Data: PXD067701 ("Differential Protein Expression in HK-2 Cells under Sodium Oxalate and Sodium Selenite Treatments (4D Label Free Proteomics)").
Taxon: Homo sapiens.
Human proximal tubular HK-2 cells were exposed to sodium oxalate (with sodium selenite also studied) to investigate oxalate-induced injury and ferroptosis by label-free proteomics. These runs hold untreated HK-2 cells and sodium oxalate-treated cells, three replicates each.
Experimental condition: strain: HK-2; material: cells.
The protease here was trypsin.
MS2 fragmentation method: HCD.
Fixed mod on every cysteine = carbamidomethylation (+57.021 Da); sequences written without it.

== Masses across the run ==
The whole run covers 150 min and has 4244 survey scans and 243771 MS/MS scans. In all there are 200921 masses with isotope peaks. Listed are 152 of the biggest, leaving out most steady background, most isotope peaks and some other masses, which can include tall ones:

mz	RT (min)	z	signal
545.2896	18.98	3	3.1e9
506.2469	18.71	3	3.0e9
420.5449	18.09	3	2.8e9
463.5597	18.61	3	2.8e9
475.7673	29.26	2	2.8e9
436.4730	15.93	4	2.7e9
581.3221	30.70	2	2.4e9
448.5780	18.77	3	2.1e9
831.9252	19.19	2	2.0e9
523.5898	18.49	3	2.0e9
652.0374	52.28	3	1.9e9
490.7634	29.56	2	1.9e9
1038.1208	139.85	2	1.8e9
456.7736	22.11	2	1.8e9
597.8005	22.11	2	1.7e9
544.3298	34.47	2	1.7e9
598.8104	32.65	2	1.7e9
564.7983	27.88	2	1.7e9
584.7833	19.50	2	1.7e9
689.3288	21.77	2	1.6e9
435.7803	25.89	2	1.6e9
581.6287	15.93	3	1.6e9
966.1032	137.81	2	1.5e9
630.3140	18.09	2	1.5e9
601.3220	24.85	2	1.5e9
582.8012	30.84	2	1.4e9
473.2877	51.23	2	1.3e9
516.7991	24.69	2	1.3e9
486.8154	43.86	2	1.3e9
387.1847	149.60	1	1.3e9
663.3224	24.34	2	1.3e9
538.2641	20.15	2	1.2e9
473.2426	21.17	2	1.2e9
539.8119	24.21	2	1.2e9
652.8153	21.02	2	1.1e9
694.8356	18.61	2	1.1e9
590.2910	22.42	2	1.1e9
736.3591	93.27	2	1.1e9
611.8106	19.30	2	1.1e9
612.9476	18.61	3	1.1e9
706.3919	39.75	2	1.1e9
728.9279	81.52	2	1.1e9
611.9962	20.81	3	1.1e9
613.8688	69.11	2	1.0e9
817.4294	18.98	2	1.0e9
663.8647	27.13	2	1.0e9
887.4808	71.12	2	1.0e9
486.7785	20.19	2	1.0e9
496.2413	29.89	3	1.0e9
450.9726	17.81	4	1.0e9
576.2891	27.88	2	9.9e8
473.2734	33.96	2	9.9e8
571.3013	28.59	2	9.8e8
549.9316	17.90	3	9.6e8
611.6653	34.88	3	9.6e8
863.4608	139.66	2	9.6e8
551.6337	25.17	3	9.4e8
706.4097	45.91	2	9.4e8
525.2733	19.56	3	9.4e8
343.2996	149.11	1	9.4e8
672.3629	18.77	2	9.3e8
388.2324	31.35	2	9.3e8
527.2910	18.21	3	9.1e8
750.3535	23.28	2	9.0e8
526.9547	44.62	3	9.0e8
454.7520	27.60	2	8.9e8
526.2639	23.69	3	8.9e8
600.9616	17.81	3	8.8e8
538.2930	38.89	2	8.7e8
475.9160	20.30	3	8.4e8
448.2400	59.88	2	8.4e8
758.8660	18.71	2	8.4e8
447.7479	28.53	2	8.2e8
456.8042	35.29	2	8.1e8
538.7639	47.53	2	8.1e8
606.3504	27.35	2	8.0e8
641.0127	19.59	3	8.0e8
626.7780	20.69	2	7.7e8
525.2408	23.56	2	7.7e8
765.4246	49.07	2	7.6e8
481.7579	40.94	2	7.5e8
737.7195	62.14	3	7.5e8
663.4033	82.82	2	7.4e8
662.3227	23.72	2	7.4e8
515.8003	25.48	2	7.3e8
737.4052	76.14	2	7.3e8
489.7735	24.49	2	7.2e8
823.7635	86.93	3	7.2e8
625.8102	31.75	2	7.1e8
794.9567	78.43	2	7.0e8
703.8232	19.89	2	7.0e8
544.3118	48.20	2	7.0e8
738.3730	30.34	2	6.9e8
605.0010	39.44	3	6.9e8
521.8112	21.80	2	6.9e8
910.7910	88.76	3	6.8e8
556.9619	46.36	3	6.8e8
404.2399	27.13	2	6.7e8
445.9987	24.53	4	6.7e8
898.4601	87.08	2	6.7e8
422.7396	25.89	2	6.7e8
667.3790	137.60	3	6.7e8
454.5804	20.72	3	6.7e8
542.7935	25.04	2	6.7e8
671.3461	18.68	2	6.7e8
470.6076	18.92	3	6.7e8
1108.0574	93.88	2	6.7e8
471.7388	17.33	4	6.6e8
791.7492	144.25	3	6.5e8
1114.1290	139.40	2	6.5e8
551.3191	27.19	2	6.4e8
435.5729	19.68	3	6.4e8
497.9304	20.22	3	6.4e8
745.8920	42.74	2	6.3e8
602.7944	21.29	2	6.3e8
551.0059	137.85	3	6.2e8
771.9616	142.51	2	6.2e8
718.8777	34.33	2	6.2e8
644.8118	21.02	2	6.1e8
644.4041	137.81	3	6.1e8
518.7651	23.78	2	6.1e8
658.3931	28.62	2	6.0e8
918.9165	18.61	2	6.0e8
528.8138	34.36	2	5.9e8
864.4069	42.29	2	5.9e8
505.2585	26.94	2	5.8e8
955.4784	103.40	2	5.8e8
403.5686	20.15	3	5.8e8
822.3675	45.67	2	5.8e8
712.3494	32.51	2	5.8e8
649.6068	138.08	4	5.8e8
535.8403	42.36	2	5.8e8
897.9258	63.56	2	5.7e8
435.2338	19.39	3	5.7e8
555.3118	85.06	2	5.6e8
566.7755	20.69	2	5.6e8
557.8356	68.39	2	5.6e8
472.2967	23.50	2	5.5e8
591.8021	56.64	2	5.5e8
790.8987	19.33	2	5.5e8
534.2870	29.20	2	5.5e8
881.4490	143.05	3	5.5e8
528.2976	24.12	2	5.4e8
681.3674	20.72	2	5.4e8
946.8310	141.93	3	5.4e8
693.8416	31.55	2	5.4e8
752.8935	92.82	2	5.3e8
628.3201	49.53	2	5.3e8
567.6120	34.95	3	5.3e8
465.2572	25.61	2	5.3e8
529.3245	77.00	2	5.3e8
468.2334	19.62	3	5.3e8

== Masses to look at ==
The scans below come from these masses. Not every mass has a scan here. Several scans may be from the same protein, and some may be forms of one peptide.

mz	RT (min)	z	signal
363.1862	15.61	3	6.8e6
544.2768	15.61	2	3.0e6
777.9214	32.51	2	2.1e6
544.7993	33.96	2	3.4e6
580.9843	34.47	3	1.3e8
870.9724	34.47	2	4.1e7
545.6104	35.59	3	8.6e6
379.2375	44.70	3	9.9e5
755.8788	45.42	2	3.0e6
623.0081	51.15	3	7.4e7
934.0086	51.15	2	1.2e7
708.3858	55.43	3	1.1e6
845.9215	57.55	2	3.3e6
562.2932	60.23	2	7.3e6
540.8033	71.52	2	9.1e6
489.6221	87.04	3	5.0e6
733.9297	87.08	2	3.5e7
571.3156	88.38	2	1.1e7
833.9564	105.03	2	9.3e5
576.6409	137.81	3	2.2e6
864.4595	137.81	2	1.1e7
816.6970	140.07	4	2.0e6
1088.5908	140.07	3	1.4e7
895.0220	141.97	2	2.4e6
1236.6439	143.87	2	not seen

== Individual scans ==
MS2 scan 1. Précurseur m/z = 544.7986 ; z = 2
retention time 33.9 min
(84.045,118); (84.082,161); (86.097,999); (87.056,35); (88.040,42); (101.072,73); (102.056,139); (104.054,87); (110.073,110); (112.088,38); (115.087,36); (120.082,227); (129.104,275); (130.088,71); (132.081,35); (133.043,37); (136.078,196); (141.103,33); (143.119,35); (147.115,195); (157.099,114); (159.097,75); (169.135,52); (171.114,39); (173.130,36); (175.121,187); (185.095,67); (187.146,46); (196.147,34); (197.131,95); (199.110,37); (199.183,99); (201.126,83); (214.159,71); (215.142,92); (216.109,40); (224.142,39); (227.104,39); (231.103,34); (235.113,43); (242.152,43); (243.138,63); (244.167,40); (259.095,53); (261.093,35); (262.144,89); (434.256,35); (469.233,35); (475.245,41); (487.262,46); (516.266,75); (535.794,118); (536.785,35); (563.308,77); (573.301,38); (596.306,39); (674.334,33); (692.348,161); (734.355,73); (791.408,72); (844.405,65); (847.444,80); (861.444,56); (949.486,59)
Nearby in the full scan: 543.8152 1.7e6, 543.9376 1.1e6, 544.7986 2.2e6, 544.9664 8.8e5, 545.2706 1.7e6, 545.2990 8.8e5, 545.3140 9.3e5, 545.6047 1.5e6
What each peak is: {"86.097": "Imm-L/I", "129.104": "y1-H2O", "147.115": "y1", "84.082": "Imm-K-NH3", "535.794": "precursor-H2O++", "84.045": "Imm-Q-NH3", "262.144": "y2", "104.054": "Imm-M", "847.444": "y7", "734.355": "y6", "101.072": "a1", "214.159": "a2", "130.088": "y1-NH3", "242.152": "b2", "88.040": "Imm-D", "224.142": "b2-H2O", "87.056": "Imm-N"}
Peptide call: QLINNMLDK
ID confidence: about even, 55%
Runners-up: none close

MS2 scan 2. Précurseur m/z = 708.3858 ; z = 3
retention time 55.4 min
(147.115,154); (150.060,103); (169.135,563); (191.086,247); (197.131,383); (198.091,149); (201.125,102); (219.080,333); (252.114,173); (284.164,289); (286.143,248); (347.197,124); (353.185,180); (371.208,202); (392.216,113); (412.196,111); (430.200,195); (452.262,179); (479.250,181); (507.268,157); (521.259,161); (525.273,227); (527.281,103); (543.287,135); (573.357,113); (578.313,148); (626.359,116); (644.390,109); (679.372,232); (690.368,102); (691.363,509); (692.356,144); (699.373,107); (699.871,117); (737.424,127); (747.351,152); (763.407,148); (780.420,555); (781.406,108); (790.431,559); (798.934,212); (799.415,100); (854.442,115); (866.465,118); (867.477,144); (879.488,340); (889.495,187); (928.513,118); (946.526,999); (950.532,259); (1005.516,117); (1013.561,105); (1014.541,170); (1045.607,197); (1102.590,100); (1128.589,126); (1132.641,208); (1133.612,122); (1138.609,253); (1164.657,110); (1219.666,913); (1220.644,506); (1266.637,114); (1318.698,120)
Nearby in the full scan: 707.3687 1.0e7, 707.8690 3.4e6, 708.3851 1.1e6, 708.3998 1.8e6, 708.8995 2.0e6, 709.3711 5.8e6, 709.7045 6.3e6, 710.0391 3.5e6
What each peak is: {"286.143": "b3", "525.273": "b10-H2O++", "798.934": "y16++", "763.407": "y15++", "1005.516": "y20++", "854.442": "y17-NH3++", "573.357": "y5", "644.390": "y6", "527.281": "b5"}
Peptide call: IGDLQAFQGHGAGNLAGLK[Carbamyl]GR
ID confidence: less likely, 25%
Runners-up: none close

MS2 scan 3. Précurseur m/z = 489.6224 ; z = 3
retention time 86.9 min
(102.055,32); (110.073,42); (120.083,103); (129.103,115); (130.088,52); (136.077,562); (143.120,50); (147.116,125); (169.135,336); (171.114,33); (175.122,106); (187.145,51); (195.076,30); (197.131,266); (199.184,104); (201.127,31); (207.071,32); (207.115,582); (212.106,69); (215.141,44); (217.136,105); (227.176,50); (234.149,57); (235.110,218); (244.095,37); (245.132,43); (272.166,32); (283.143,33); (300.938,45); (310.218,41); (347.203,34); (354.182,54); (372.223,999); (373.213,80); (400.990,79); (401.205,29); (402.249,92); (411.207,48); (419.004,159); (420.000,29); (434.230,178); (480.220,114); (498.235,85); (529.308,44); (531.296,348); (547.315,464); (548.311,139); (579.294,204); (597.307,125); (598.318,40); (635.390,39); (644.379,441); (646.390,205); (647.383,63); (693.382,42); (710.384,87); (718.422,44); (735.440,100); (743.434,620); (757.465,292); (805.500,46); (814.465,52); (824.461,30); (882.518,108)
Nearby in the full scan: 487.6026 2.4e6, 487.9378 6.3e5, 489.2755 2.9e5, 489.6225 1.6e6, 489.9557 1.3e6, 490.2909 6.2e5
What each peak is: {"644.379": "y5", "531.296": "y4", "757.465": "y6", "579.294": "b7-H2O", "597.307": "b7", "480.220": "b6-H2O", "175.122": "y1", "402.249": "y3", "710.384": "b8", "498.235": "b6", "212.106": "b2", "354.182": "b4", "411.207": "b5", "283.143": "b3", "102.055": "Imm-E", "195.076": "b2-NH3"}
Peptide call: NPAAGSVILLENLR
ID confidence: almost certain, 99%
Runners-up: none close

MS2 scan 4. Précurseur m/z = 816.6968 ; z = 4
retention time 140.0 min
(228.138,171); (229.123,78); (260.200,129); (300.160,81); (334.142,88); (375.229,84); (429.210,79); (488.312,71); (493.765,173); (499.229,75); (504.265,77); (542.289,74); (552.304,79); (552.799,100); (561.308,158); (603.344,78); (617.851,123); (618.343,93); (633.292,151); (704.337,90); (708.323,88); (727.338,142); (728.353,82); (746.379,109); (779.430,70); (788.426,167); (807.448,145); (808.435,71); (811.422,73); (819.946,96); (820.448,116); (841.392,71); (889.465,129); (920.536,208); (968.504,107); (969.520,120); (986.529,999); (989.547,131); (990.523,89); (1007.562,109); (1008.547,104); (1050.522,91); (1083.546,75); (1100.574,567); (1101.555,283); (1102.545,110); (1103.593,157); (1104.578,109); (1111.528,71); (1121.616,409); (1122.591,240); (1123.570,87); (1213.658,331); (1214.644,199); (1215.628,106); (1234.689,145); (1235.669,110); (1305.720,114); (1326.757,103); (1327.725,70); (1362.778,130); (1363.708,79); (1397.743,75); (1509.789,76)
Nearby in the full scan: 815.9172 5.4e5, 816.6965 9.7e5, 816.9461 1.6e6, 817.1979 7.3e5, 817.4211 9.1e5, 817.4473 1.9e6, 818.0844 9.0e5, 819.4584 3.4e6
What each peak is: {"986.529": "y9", "1100.574": "y10", "1121.616": "b10", "1213.658": "y11", "920.536": "b8", "493.765": "y9++", "228.138": "b2", "788.426": "y7", "561.308": "b10++", "1103.593": "b10-H2O", "1234.689": "b11", "807.448": "b7", "989.547": "b9-H2O", "1362.778": "b13", "260.200": "y2", "889.465": "y8", "617.851": "b11++", "969.520": "b18++", "820.448": "b15++ iso1", "1305.720": "b12", "1007.562": "b9", "1104.578": "b10-NH3", "968.504": "y9-H2O", "1326.757": "y12", "552.799": "b10-NH3++", "819.946": "b15++", "990.523": "b9-NH3", "334.142": "GFE internal", "375.229": "y3", "300.160": "VEA internal", "552.304": "b10-H2O++", "603.344": "y5", "229.123": "EV internal", "1509.789": "y14-NH3", "1083.546": "y10-NH3", "811.422": "b15-NH3++", "488.312": "y4"}
Peptide call: LNLIHSEISNLAGFEVEAIINPTNADIDLK
ID confidence: almost certain, 99%
Runners-up: none close

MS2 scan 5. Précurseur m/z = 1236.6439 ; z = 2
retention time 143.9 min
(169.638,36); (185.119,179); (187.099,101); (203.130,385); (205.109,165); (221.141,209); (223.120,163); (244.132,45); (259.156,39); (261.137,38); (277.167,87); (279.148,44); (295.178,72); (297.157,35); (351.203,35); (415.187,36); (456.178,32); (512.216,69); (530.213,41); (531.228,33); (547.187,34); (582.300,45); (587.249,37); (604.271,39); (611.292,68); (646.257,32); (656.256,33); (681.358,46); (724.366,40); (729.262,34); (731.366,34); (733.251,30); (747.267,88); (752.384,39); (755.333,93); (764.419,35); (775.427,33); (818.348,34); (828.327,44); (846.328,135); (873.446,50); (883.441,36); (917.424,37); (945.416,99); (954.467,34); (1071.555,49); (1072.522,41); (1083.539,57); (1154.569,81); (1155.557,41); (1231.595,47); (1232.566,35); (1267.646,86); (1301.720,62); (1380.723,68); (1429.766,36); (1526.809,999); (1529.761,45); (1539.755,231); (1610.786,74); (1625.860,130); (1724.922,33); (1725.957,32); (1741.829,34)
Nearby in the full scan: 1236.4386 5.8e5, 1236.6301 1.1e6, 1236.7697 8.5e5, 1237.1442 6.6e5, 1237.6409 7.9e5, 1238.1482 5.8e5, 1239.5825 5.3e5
What each peak is: {"1539.755": "y13", "755.333": "y6-H2O", "1610.786": "y14", "1741.829": "y15"}
Peptide call: VFLEELMAPVASIWLSQDMHR
ID confidence: about even, 60%
Runners-up: none close

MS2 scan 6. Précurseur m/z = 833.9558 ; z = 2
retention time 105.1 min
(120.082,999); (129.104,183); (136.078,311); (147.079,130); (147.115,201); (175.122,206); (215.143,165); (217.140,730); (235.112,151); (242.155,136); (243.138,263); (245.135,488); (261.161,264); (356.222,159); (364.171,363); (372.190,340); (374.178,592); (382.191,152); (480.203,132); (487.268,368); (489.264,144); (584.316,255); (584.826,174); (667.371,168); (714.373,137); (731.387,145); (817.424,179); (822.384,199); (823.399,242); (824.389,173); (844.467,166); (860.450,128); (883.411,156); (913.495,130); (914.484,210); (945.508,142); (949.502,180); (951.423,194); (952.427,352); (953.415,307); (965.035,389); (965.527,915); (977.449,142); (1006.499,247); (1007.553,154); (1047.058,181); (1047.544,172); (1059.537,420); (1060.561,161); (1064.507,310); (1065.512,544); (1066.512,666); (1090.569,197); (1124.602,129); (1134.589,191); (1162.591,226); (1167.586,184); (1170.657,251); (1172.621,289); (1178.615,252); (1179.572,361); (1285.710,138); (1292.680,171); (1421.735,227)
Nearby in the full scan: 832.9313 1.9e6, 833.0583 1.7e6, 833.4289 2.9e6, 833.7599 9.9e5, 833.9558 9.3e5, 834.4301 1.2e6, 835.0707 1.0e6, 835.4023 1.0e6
What each peak is: {"120.082": "Imm-F", "1059.537": "y9", "364.171": "b3-H2O", "1172.621": "y10", "261.161": "y2", "147.115": "y1", "129.104": "y1-H2O", "1047.544": "b9-NH3", "844.467": "y7", "235.112": "b2", "731.387": "y6", "945.508": "y8", "1285.710": "y11"}
Peptide call: FSFLLNTLQENVNK
ID confidence: highly likely, 95%
Runners-up: none close

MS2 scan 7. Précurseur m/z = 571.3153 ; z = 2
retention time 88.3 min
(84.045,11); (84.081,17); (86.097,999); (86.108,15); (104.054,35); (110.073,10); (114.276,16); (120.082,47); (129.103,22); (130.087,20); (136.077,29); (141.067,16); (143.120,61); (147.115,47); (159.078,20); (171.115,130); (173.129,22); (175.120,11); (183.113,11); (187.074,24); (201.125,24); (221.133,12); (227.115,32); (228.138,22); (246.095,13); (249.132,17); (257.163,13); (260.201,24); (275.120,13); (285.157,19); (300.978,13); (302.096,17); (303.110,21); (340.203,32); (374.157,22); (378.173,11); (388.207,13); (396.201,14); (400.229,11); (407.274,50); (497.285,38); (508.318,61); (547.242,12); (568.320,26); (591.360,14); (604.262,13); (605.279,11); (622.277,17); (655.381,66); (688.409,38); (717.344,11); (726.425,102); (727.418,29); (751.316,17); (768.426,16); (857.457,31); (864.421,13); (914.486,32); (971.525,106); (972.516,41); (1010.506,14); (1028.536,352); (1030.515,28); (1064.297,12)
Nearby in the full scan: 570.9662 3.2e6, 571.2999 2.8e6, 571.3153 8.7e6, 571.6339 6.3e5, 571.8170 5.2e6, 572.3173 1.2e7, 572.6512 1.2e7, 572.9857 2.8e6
What each peak is: {"86.097": "Imm-L/I", "1028.536": "y10", "171.115": "b2", "971.525": "y9", "726.425": "y6", "655.381": "y5", "143.120": "a2", "508.318": "y4", "407.274": "y3", "120.082": "Imm-F", "147.115": "y1", "104.054": "Imm-M", "914.486": "y8", "857.457": "y7", "260.201": "y2", "228.138": "b3", "129.103": "y1-H2O", "130.087": "y1-NH3", "285.157": "b4", "84.081": "Imm-K-NH3", "1010.506": "y10-H2O", "864.421": "b9-H2O", "257.163": "a4", "246.095": "GGM internal", "717.344": "b8-H2O"}
Peptide call: IGGGMAFTFLK
ID confidence: almost certain, 99%
Runners-up: none close

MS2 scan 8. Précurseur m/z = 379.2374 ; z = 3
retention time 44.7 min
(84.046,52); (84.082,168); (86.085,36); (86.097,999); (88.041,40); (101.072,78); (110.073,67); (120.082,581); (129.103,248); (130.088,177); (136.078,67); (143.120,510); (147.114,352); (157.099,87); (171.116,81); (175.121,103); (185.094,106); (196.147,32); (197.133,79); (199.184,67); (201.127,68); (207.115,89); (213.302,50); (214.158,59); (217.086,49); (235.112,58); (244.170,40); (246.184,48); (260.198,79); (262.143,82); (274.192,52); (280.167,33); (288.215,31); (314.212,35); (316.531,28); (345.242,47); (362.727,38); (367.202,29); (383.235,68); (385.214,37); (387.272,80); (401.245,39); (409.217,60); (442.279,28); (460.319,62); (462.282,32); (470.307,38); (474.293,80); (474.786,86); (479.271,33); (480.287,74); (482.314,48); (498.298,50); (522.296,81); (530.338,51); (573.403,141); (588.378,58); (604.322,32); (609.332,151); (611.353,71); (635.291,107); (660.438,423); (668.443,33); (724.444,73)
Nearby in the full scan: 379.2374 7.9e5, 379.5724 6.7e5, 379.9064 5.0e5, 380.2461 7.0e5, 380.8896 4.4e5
What each peak is: {"86.097": "Imm-L/I", "143.120": "a2", "147.114": "y1", "129.103": "y1-H2O", "130.088": "y1-NH3", "84.082": "Imm-K-NH3", "474.786": "y8-NH3++", "171.116": "b2", "474.293": "y8-H2O++", "101.072": "Imm-Q", "724.444": "y6", "611.353": "y5", "110.073": "Imm-H", "84.046": "Imm-E-H2O", "482.314": "y4", "246.184": "y2", "362.727": "y6++"}
Peptide call: GLQILEHVVK
ID confidence: almost certain, 99%
Runners-up: none close

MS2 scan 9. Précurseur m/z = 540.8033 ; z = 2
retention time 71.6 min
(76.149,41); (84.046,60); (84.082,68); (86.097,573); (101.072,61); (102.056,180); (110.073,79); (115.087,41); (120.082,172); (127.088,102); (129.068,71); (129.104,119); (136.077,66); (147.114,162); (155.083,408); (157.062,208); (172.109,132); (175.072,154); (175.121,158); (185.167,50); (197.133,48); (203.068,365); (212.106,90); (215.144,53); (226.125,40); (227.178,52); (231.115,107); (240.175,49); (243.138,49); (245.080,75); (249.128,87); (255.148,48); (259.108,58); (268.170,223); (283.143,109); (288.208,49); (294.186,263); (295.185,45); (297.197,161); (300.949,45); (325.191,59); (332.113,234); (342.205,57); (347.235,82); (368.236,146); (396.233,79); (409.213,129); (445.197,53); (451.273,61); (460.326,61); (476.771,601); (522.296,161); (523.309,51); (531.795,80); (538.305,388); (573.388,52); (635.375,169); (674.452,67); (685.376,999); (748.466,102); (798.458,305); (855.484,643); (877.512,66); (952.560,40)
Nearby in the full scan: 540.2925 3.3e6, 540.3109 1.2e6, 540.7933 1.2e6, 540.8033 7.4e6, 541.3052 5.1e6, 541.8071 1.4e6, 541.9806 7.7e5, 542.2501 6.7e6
What each peak is: {"685.376": "y5", "855.484": "y7", "476.771": "y8++", "86.097": "Imm-L/I", "155.083": "GP internal", "538.305": "y4", "798.458": "y6", "268.170": "PGL internal", "120.082": "Imm-F", "175.121": "y1", "368.236": "a5", "283.143": "b4", "127.088": "GP-CO internal", "212.106": "GPG internal", "531.795": "precursor-H2O++", "396.233": "b5", "129.068": "b2", "136.077": "Imm-Y", "451.273": "y3", "101.072": "a2", "325.191": "GPGL internal", "288.208": "y2", "255.148": "a4", "226.125": "b3"}
Peptide call: AGPGLFSYIR
ID confidence: almost certain, 99%
Runners-up: none close

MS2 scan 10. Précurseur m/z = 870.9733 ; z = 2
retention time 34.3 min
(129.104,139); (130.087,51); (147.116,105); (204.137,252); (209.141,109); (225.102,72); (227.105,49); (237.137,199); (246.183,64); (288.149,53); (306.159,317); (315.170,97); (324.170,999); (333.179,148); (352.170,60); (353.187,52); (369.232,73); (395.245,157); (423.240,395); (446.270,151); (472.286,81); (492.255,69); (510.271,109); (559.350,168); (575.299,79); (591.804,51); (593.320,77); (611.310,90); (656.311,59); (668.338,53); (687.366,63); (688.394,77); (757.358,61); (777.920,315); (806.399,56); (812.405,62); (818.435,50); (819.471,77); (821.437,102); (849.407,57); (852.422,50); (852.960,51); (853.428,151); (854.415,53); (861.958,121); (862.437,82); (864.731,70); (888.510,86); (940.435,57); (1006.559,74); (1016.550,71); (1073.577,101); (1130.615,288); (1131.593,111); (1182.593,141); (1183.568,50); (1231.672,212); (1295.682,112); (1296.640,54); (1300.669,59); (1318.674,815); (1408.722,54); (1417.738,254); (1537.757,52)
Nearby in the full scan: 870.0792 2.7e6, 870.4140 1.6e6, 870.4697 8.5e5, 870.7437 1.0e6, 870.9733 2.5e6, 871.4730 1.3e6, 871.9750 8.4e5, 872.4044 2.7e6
What each peak is: {"324.170": "b3", "1318.674": "y14", "423.240": "b4", "306.159": "b3-H2O", "777.920": "y16++", "1130.615": "y12", "1417.738": "y15", "204.137": "y2", "1231.672": "y13", "237.137": "HV internal", "559.350": "y5", "395.245": "a4", "446.270": "y4", "853.428": "b10", "333.179": "y3", "1182.593": "b13", "129.104": "y1-H2O", "861.958": "precursor-H2O++", "1295.682": "b14", "209.141": "HV-CO internal", "510.271": "b5", "147.116": "y1", "821.437": "y17++", "1073.577": "y11", "315.170": "y3-H2O", "611.310": "b6", "888.510": "y8", "862.437": "precursor-NH3++", "593.320": "b6-H2O", "688.394": "y6", "225.102": "SH internal", "1016.550": "y10", "492.255": "b5-H2O", "812.405": "y17-H2O++", "1300.669": "y14-H2O", "940.435": "b11", "1408.722": "b15", "668.338": "b7", "1537.757": "b16", "130.087": "y1-NH3", "591.804": "b13++"}
Peptide call: VSHVSTGGGASLELLEGK
ID confidence: almost certain, 99%
Runners-up: none close

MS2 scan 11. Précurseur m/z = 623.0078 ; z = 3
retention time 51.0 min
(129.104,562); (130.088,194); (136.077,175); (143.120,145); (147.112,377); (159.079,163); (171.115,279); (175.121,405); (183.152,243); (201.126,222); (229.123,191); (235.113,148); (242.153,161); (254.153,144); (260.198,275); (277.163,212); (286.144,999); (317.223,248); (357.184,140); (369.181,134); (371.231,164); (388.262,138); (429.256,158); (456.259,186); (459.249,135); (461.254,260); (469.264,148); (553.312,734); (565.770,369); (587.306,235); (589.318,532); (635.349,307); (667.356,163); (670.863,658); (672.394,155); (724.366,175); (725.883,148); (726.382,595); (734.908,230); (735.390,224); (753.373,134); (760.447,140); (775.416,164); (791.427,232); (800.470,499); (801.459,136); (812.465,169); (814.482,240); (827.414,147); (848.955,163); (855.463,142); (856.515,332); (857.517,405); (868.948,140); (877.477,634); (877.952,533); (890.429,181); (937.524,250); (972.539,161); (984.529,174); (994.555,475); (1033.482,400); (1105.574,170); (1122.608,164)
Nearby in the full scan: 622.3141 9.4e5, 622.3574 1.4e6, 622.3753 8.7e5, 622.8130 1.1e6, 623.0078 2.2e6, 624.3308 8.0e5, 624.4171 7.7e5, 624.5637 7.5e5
What each peak is: {"286.144": "b3", "670.863": "y14++", "877.477": "y18++", "726.382": "y15-NH3++", "129.104": "y1-H2O", "800.470": "y9", "994.555": "y11", "147.112": "y1", "635.349": "y13++", "171.115": "b2", "260.198": "y2", "937.524": "y10", "317.223": "y3", "791.427": "y16++", "130.088": "y1-NH3", "1105.574": "y12-NH3", "1122.608": "y12", "371.231": "y4-NH3", "848.955": "y17++", "242.153": "LAG internal", "672.394": "y7", "469.264": "y10++", "143.120": "a2", "868.948": "y18-NH3++", "388.262": "y4"}
Peptide call: IGDLQAFQGHGAGNLAGLK
ID confidence: almost certain, 99%
Runners-up: none close

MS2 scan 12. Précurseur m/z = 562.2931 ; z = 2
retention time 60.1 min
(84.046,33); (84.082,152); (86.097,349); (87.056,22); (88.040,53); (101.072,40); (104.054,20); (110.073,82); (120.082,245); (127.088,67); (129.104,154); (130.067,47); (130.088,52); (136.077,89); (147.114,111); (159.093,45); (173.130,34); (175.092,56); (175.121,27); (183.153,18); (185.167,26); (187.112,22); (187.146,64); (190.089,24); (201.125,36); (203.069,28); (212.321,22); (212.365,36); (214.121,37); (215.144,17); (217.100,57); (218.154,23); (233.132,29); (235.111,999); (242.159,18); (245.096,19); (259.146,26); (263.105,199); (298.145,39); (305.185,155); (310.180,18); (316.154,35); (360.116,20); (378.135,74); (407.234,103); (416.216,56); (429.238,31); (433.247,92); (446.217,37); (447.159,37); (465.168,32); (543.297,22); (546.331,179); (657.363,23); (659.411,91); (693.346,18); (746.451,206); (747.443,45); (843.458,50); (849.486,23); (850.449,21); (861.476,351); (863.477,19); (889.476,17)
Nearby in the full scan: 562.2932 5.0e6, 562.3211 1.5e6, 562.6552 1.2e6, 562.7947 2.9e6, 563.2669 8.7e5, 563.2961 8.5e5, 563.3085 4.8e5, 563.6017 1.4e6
What each peak is: {"235.111": "a2", "861.476": "y8", "86.097": "Imm-L/I", "120.082": "Imm-F", "746.451": "y7", "263.105": "b2", "546.331": "y5", "305.185": "y3", "129.104": "y1-H2O", "84.082": "Imm-K-NH3", "147.114": "y1", "433.247": "y4", "659.411": "y6", "378.135": "b3", "416.216": "y4-NH3", "88.040": "a1", "130.088": "y1-NH3", "843.458": "y8-H2O", "101.072": "Imm-Q", "298.145": "DSL-H2O internal", "447.159": "b4-H2O", "201.125": "y2-NH3", "316.154": "DSL internal", "84.046": "Imm-Q-NH3", "465.168": "b4", "429.238": "DSLL internal", "203.069": "DS internal", "218.154": "y2", "245.096": "b2-H2O"}
Peptide call: DFDSLLQSAK
ID confidence: almost certain, 99%
Runners-up: none close

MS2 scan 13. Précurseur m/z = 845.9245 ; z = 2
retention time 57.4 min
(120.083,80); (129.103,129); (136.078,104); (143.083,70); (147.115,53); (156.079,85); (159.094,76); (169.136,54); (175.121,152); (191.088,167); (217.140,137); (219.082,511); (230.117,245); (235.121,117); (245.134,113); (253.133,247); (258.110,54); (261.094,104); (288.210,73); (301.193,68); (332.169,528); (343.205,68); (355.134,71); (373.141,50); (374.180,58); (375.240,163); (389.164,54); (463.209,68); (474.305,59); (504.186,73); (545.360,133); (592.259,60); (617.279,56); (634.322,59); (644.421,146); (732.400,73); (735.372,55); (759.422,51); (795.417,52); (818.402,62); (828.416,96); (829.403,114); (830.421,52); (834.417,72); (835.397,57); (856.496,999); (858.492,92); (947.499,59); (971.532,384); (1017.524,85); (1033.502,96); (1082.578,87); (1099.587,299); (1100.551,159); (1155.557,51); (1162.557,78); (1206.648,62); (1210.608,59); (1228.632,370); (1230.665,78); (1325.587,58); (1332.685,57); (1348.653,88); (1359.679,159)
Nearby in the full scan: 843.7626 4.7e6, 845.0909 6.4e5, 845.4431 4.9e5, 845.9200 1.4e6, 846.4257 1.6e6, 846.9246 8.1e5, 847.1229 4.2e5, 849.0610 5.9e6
What each peak is: {"856.496": "y8", "332.169": "b3", "219.082": "b2", "971.532": "y9", "1228.632": "y11", "1099.587": "y10", "230.117": "EQ-CO internal", "191.088": "a2", "375.240": "y3", "1359.679": "y12", "175.121": "y1", "644.421": "y6", "217.140": "ML-CO internal", "245.134": "ML internal", "261.094": "ME internal", "1082.578": "y10-NH3", "463.209": "b4", "592.259": "b5", "474.305": "y4", "1210.608": "y11-H2O", "374.180": "LME internal", "258.110": "EQ internal", "373.141": "EQD internal"}
Peptide call: SMLMEQDPDVAVTVR
ID confidence: almost certain, 99%
Runners-up: none close

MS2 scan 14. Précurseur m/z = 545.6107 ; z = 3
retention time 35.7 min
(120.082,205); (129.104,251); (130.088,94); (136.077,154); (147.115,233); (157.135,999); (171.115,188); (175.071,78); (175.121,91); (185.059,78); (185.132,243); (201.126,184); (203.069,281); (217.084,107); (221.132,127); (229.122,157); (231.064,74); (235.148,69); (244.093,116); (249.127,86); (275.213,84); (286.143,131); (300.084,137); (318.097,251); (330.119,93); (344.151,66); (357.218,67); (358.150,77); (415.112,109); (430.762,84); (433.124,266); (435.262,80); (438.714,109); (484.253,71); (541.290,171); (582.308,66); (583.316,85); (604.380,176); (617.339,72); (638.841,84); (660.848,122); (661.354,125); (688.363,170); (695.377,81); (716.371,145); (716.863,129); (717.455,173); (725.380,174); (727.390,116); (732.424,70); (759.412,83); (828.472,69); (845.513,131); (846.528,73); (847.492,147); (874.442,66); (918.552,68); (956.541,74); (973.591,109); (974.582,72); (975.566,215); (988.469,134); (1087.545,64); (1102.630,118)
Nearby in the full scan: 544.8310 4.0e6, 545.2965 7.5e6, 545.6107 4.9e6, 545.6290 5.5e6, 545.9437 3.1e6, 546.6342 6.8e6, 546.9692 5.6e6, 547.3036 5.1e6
What each peak is: {"120.082": "Imm-F", "171.115": "b2", "541.290": "y5", "688.363": "y6", "136.077": "Imm-Y", "988.469": "y9", "286.143": "b3", "175.121": "y1", "1087.545": "y10"}
Peptide call: LGDVYVNDAFGTAHR
ID confidence: almost certain, 99%
Runners-up: none close

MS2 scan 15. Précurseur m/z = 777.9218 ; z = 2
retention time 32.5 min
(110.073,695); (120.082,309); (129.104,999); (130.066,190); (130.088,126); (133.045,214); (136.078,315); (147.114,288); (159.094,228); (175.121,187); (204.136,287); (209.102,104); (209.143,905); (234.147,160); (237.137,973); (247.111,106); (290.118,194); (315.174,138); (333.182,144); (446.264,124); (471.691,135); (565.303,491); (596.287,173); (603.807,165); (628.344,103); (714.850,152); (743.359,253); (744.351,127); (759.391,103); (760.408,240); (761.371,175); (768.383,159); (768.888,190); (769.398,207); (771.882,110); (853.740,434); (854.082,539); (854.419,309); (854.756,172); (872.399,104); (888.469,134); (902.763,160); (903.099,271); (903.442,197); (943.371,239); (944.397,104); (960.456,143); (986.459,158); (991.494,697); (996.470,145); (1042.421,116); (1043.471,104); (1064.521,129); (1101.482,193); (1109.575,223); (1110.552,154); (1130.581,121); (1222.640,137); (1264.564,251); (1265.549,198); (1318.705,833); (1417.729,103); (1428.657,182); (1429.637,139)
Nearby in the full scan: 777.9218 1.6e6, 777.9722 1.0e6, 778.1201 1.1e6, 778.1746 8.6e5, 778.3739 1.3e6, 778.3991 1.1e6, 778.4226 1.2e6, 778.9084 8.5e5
Compared with scan 10, the neutral mass is about 186.10 Da lighter. The peaks in common include that scan's y1, y2, y3, y4 and y15. Shifted by that mass: that scan's b4 to 237.137 (b2 here), b13 to 996.470 (b11 here), b14 to 1109.575 (b12 here), b15 to 1222.640 (b13 here).
What each peak is: {"129.104": "y1-H2O", "237.137": "b2", "209.143": "a2", "1318.705": "y14", "110.073": "Imm-H", "147.114": "y1", "204.136": "y2", "1109.575": "b12", "769.398": "precursor-NH3++", "596.287": "b7", "996.470": "b11", "333.182": "y3", "315.174": "y3-H2O", "1222.640": "b13", "130.088": "y1-NH3", "446.264": "y4", "1417.729": "y15"}
Peptide call: HVSTGGGASLELLEGK
ID confidence: almost certain, 99%
Runners-up: none close

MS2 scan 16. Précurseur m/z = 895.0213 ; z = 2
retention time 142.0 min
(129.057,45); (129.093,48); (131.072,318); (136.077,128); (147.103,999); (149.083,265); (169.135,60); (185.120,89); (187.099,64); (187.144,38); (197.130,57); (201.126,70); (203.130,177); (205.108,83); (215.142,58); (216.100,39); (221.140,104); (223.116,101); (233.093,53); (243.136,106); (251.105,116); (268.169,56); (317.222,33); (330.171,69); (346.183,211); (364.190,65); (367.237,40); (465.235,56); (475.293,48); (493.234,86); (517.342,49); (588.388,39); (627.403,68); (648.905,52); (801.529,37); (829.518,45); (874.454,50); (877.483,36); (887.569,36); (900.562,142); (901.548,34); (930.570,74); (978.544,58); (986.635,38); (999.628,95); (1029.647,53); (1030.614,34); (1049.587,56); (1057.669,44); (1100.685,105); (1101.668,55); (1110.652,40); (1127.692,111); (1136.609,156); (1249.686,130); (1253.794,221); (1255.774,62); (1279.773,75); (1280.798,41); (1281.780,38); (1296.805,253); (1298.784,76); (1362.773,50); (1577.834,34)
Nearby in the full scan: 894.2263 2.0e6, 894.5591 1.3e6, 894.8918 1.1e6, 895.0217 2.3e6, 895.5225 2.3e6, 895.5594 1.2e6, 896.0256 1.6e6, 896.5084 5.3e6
What each peak is: {"1296.805": "y12", "346.183": "b3-H2O", "136.077": "Imm-Y", "251.105": "b2", "1100.685": "y10", "493.234": "b4", "1279.773": "y12-NH3", "930.570": "y8", "364.190": "b3", "233.093": "b2-H2O", "1029.647": "y9", "648.905": "y12++", "517.342": "y5", "801.529": "y7", "317.222": "y3"}
Peptide call: YSLEPVAVELK[Carbamyl]SLLGK
ID confidence: highly likely, 90%
Runners-up: none close

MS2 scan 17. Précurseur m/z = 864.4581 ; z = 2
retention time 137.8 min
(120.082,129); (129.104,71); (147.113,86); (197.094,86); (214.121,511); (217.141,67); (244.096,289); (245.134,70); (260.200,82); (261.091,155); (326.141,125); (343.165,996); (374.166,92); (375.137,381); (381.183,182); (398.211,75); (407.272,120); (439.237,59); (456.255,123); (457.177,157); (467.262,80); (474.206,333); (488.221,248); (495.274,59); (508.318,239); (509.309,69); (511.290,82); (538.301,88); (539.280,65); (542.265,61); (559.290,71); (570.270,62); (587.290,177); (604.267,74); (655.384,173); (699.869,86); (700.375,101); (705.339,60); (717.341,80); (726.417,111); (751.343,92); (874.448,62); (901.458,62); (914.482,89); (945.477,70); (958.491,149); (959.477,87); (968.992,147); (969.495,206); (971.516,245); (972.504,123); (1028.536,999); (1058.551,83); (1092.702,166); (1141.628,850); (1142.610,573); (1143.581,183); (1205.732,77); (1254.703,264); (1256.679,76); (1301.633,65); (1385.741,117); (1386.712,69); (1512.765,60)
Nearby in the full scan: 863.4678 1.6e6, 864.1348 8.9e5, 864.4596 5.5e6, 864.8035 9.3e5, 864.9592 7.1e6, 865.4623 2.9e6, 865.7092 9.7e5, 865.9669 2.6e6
Against scan 7, this peptide measures about 586.29 Da heavier. Recurring here: that scan's y2, y3, y4, y5, y6, y8, y9 and y10.
What each peak is: {"1028.536": "y10", "343.165": "b3", "1141.628": "y11", "214.121": "b2", "375.137": "NEM internal", "474.206": "b4", "244.096": "NE internal", "1254.703": "y12", "488.221": "NEMI internal", "971.516": "y9", "508.318": "y4", "587.290": "b5", "655.384": "y5", "457.177": "b4-NH3", "261.091": "EM internal", "120.082": "Imm-F", "326.141": "b3-NH3", "407.272": "y3", "1385.741": "y13", "726.417": "y6", "700.375": "b6", "914.482": "y8", "197.094": "b2-NH3", "147.113": "y1", "260.200": "y2", "129.104": "y1-H2O", "245.134": "MI internal", "217.141": "MI-CO internal", "570.270": "b5-NH3"}
Peptide call: VNEMIIGGGMAFTFLK
ID confidence: almost certain, 99%
Runners-up: none close

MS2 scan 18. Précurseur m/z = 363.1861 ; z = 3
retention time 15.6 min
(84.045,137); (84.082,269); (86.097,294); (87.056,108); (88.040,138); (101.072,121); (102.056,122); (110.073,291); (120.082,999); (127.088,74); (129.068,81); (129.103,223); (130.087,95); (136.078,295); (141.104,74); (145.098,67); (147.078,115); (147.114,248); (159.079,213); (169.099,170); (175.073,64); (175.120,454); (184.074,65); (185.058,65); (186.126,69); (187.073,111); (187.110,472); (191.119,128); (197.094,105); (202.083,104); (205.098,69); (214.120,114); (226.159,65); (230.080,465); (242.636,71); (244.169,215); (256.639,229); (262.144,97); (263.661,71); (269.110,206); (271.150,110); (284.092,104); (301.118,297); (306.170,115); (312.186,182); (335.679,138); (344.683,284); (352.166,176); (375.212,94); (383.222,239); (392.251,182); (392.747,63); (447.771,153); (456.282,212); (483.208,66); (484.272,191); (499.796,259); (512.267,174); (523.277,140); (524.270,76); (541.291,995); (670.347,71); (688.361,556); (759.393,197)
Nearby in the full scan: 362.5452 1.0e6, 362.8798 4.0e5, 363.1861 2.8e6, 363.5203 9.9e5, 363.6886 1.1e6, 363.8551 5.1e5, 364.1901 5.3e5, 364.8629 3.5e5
Against scan 14, the neutral mass is about 547.27 Da lighter. Recurring here: scan 14's y1, y5 and y6.
What each peak is: {"120.082": "Imm-F", "541.291": "y5", "688.361": "y6", "230.080": "ND internal", "175.120": "y1", "301.118": "NDA internal", "110.073": "Imm-H", "344.683": "y6++", "383.222": "y3", "159.079": "GT internal", "759.393": "y7", "484.272": "y4", "312.186": "y2", "523.277": "y5-H2O", "88.040": "Imm-D", "335.679": "y6-H2O++", "214.120": "b2", "187.073": "DA internal", "271.150": "y5++", "87.056": "Imm-N", "197.094": "b2-NH3", "202.083": "ND-CO internal", "262.144": "y5-H2O++", "524.270": "y5-NH3", "242.636": "y4++", "670.347": "y6-H2O", "205.098": "FG internal", "186.126": "a2"}
Peptide call: VNDAFGTAHR
ID confidence: almost certain, 99%
Runners-up: none close

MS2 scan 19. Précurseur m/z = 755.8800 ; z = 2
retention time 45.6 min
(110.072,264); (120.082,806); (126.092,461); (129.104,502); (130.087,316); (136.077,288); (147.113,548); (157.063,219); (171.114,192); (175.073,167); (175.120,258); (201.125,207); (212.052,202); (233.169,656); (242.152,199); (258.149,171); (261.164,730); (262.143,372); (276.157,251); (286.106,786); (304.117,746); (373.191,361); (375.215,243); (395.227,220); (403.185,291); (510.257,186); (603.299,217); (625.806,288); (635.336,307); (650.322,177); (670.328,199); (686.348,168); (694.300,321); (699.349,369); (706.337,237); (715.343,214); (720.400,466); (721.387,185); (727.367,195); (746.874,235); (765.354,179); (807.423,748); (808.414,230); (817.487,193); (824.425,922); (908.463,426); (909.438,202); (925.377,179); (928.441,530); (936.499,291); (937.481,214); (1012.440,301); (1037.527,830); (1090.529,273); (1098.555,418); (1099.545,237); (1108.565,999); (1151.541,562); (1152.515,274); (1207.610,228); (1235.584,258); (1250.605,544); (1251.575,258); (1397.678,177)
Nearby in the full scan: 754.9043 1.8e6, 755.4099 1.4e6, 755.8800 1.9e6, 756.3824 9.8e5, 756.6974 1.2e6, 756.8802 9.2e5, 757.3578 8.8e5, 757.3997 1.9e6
What each peak is: {"1108.565": "y10", "1037.527": "y9", "120.082": "Imm-F", "286.106": "b3-H2O", "807.423": "y7", "304.117": "b3", "147.113": "y1", "129.104": "y1-H2O", "720.400": "y6", "130.087": "y1-NH3", "403.185": "b4", "1090.529": "y10-H2O", "746.874": "precursor-H2O++", "1207.610": "y11", "395.227": "y3", "157.063": "b2-H2O", "510.257": "y4", "175.073": "b2"}
Peptide call: SSEVATESPLDFTK
ID confidence: almost certain, 99%
Runners-up: none close

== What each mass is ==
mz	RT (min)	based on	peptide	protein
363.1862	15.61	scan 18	VNDAFGTAHR	PGK1 (or a close relative)
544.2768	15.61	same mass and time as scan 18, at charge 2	VNDAFGTAHR	PGK1 (or a close relative)
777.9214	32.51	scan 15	HVSTGGGASLELLEGK	PGK1 (or a close relative)
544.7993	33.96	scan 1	QLINNMLDK (uncertain)	PGK1, if the peptide is right
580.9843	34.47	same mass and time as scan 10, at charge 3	VSHVSTGGGASLELLEGK	PGK1 (or a close relative)
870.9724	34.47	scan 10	VSHVSTGGGASLELLEGK	PGK1 (or a close relative)
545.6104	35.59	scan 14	LGDVYVNDAFGTAHR	PGK1 (or a close relative)
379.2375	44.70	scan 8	GLQILEHVVK	XPO5
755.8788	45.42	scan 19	SSEVATESPLDFTK	NOC3L
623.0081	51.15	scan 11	IGDLQAFQGHGAGNLAGLK	SLC3A2
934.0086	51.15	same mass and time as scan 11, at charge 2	IGDLQAFQGHGAGNLAGLK	SLC3A2
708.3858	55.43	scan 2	IGDLQAFQGHGAGNLAGLK[Carbamyl]GR (only a guess)	SLC3A2, if the peptide is right
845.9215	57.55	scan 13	SMLMEQDPDVAVTVR	NOC3L
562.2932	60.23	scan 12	DFDSLLQSAK	SLC3A2
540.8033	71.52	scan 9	AGPGLFSYIR	SLC3A2
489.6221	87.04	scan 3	NPAAGSVILLENLR	PGK1
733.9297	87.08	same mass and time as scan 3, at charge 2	NPAAGSVILLENLR	PGK1
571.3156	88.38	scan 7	IGGGMAFTFLK	PGK1
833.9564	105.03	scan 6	FSFLLNTLQENVNK	XPO5
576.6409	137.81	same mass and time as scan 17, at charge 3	VNEMIIGGGMAFTFLK	PGK1
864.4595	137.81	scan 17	VNEMIIGGGMAFTFLK	PGK1
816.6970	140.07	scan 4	LNLIHSEISNLAGFEVEAIINPTNADIDLK	MACROH2A1
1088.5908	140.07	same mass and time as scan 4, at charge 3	LNLIHSEISNLAGFEVEAIINPTNADIDLK	MACROH2A1
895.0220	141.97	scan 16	YSLEPVAVELK[Carbamyl]SLLGK	PGK1
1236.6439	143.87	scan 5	VFLEELMAPVASIWLSQDMHR (uncertain)	XPO5, if the peptide is right

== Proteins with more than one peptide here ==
- Scans 3, 7, 10, 14, 15, 16, 17 and 18: 8 peptides of Phosphoglycerate kinase 1 (PGK1, P00558). These scans cover residues 76-91, 110-123, 157-171, 231-246 and 389-406 of its 417 residues. 4 of the peptides could also come from a close relative. Scan 1 may belong here too.
- Scans 6 and 8: 2 peptides of Exportin-5 (XPO5, Q9HAV4). These scans cover residues 67-76 and 190-203 of its 1204 residues. Scan 5 may belong here too.
- Scans 9, 11 and 12: 3 peptides of Amino acid transporter heavy chain SLC3A2 (SLC3A2, P08195). These scans cover residues 227-245, 289-298 and 546-555 of its 630 residues. Scan 2 may belong here too.
- Scans 13 and 19: 2 peptides of Nucleolar complex protein 3 homolog (NOC3L, Q8WTT2). These scans cover residues 241-255 and 780-793 of its 800 residues.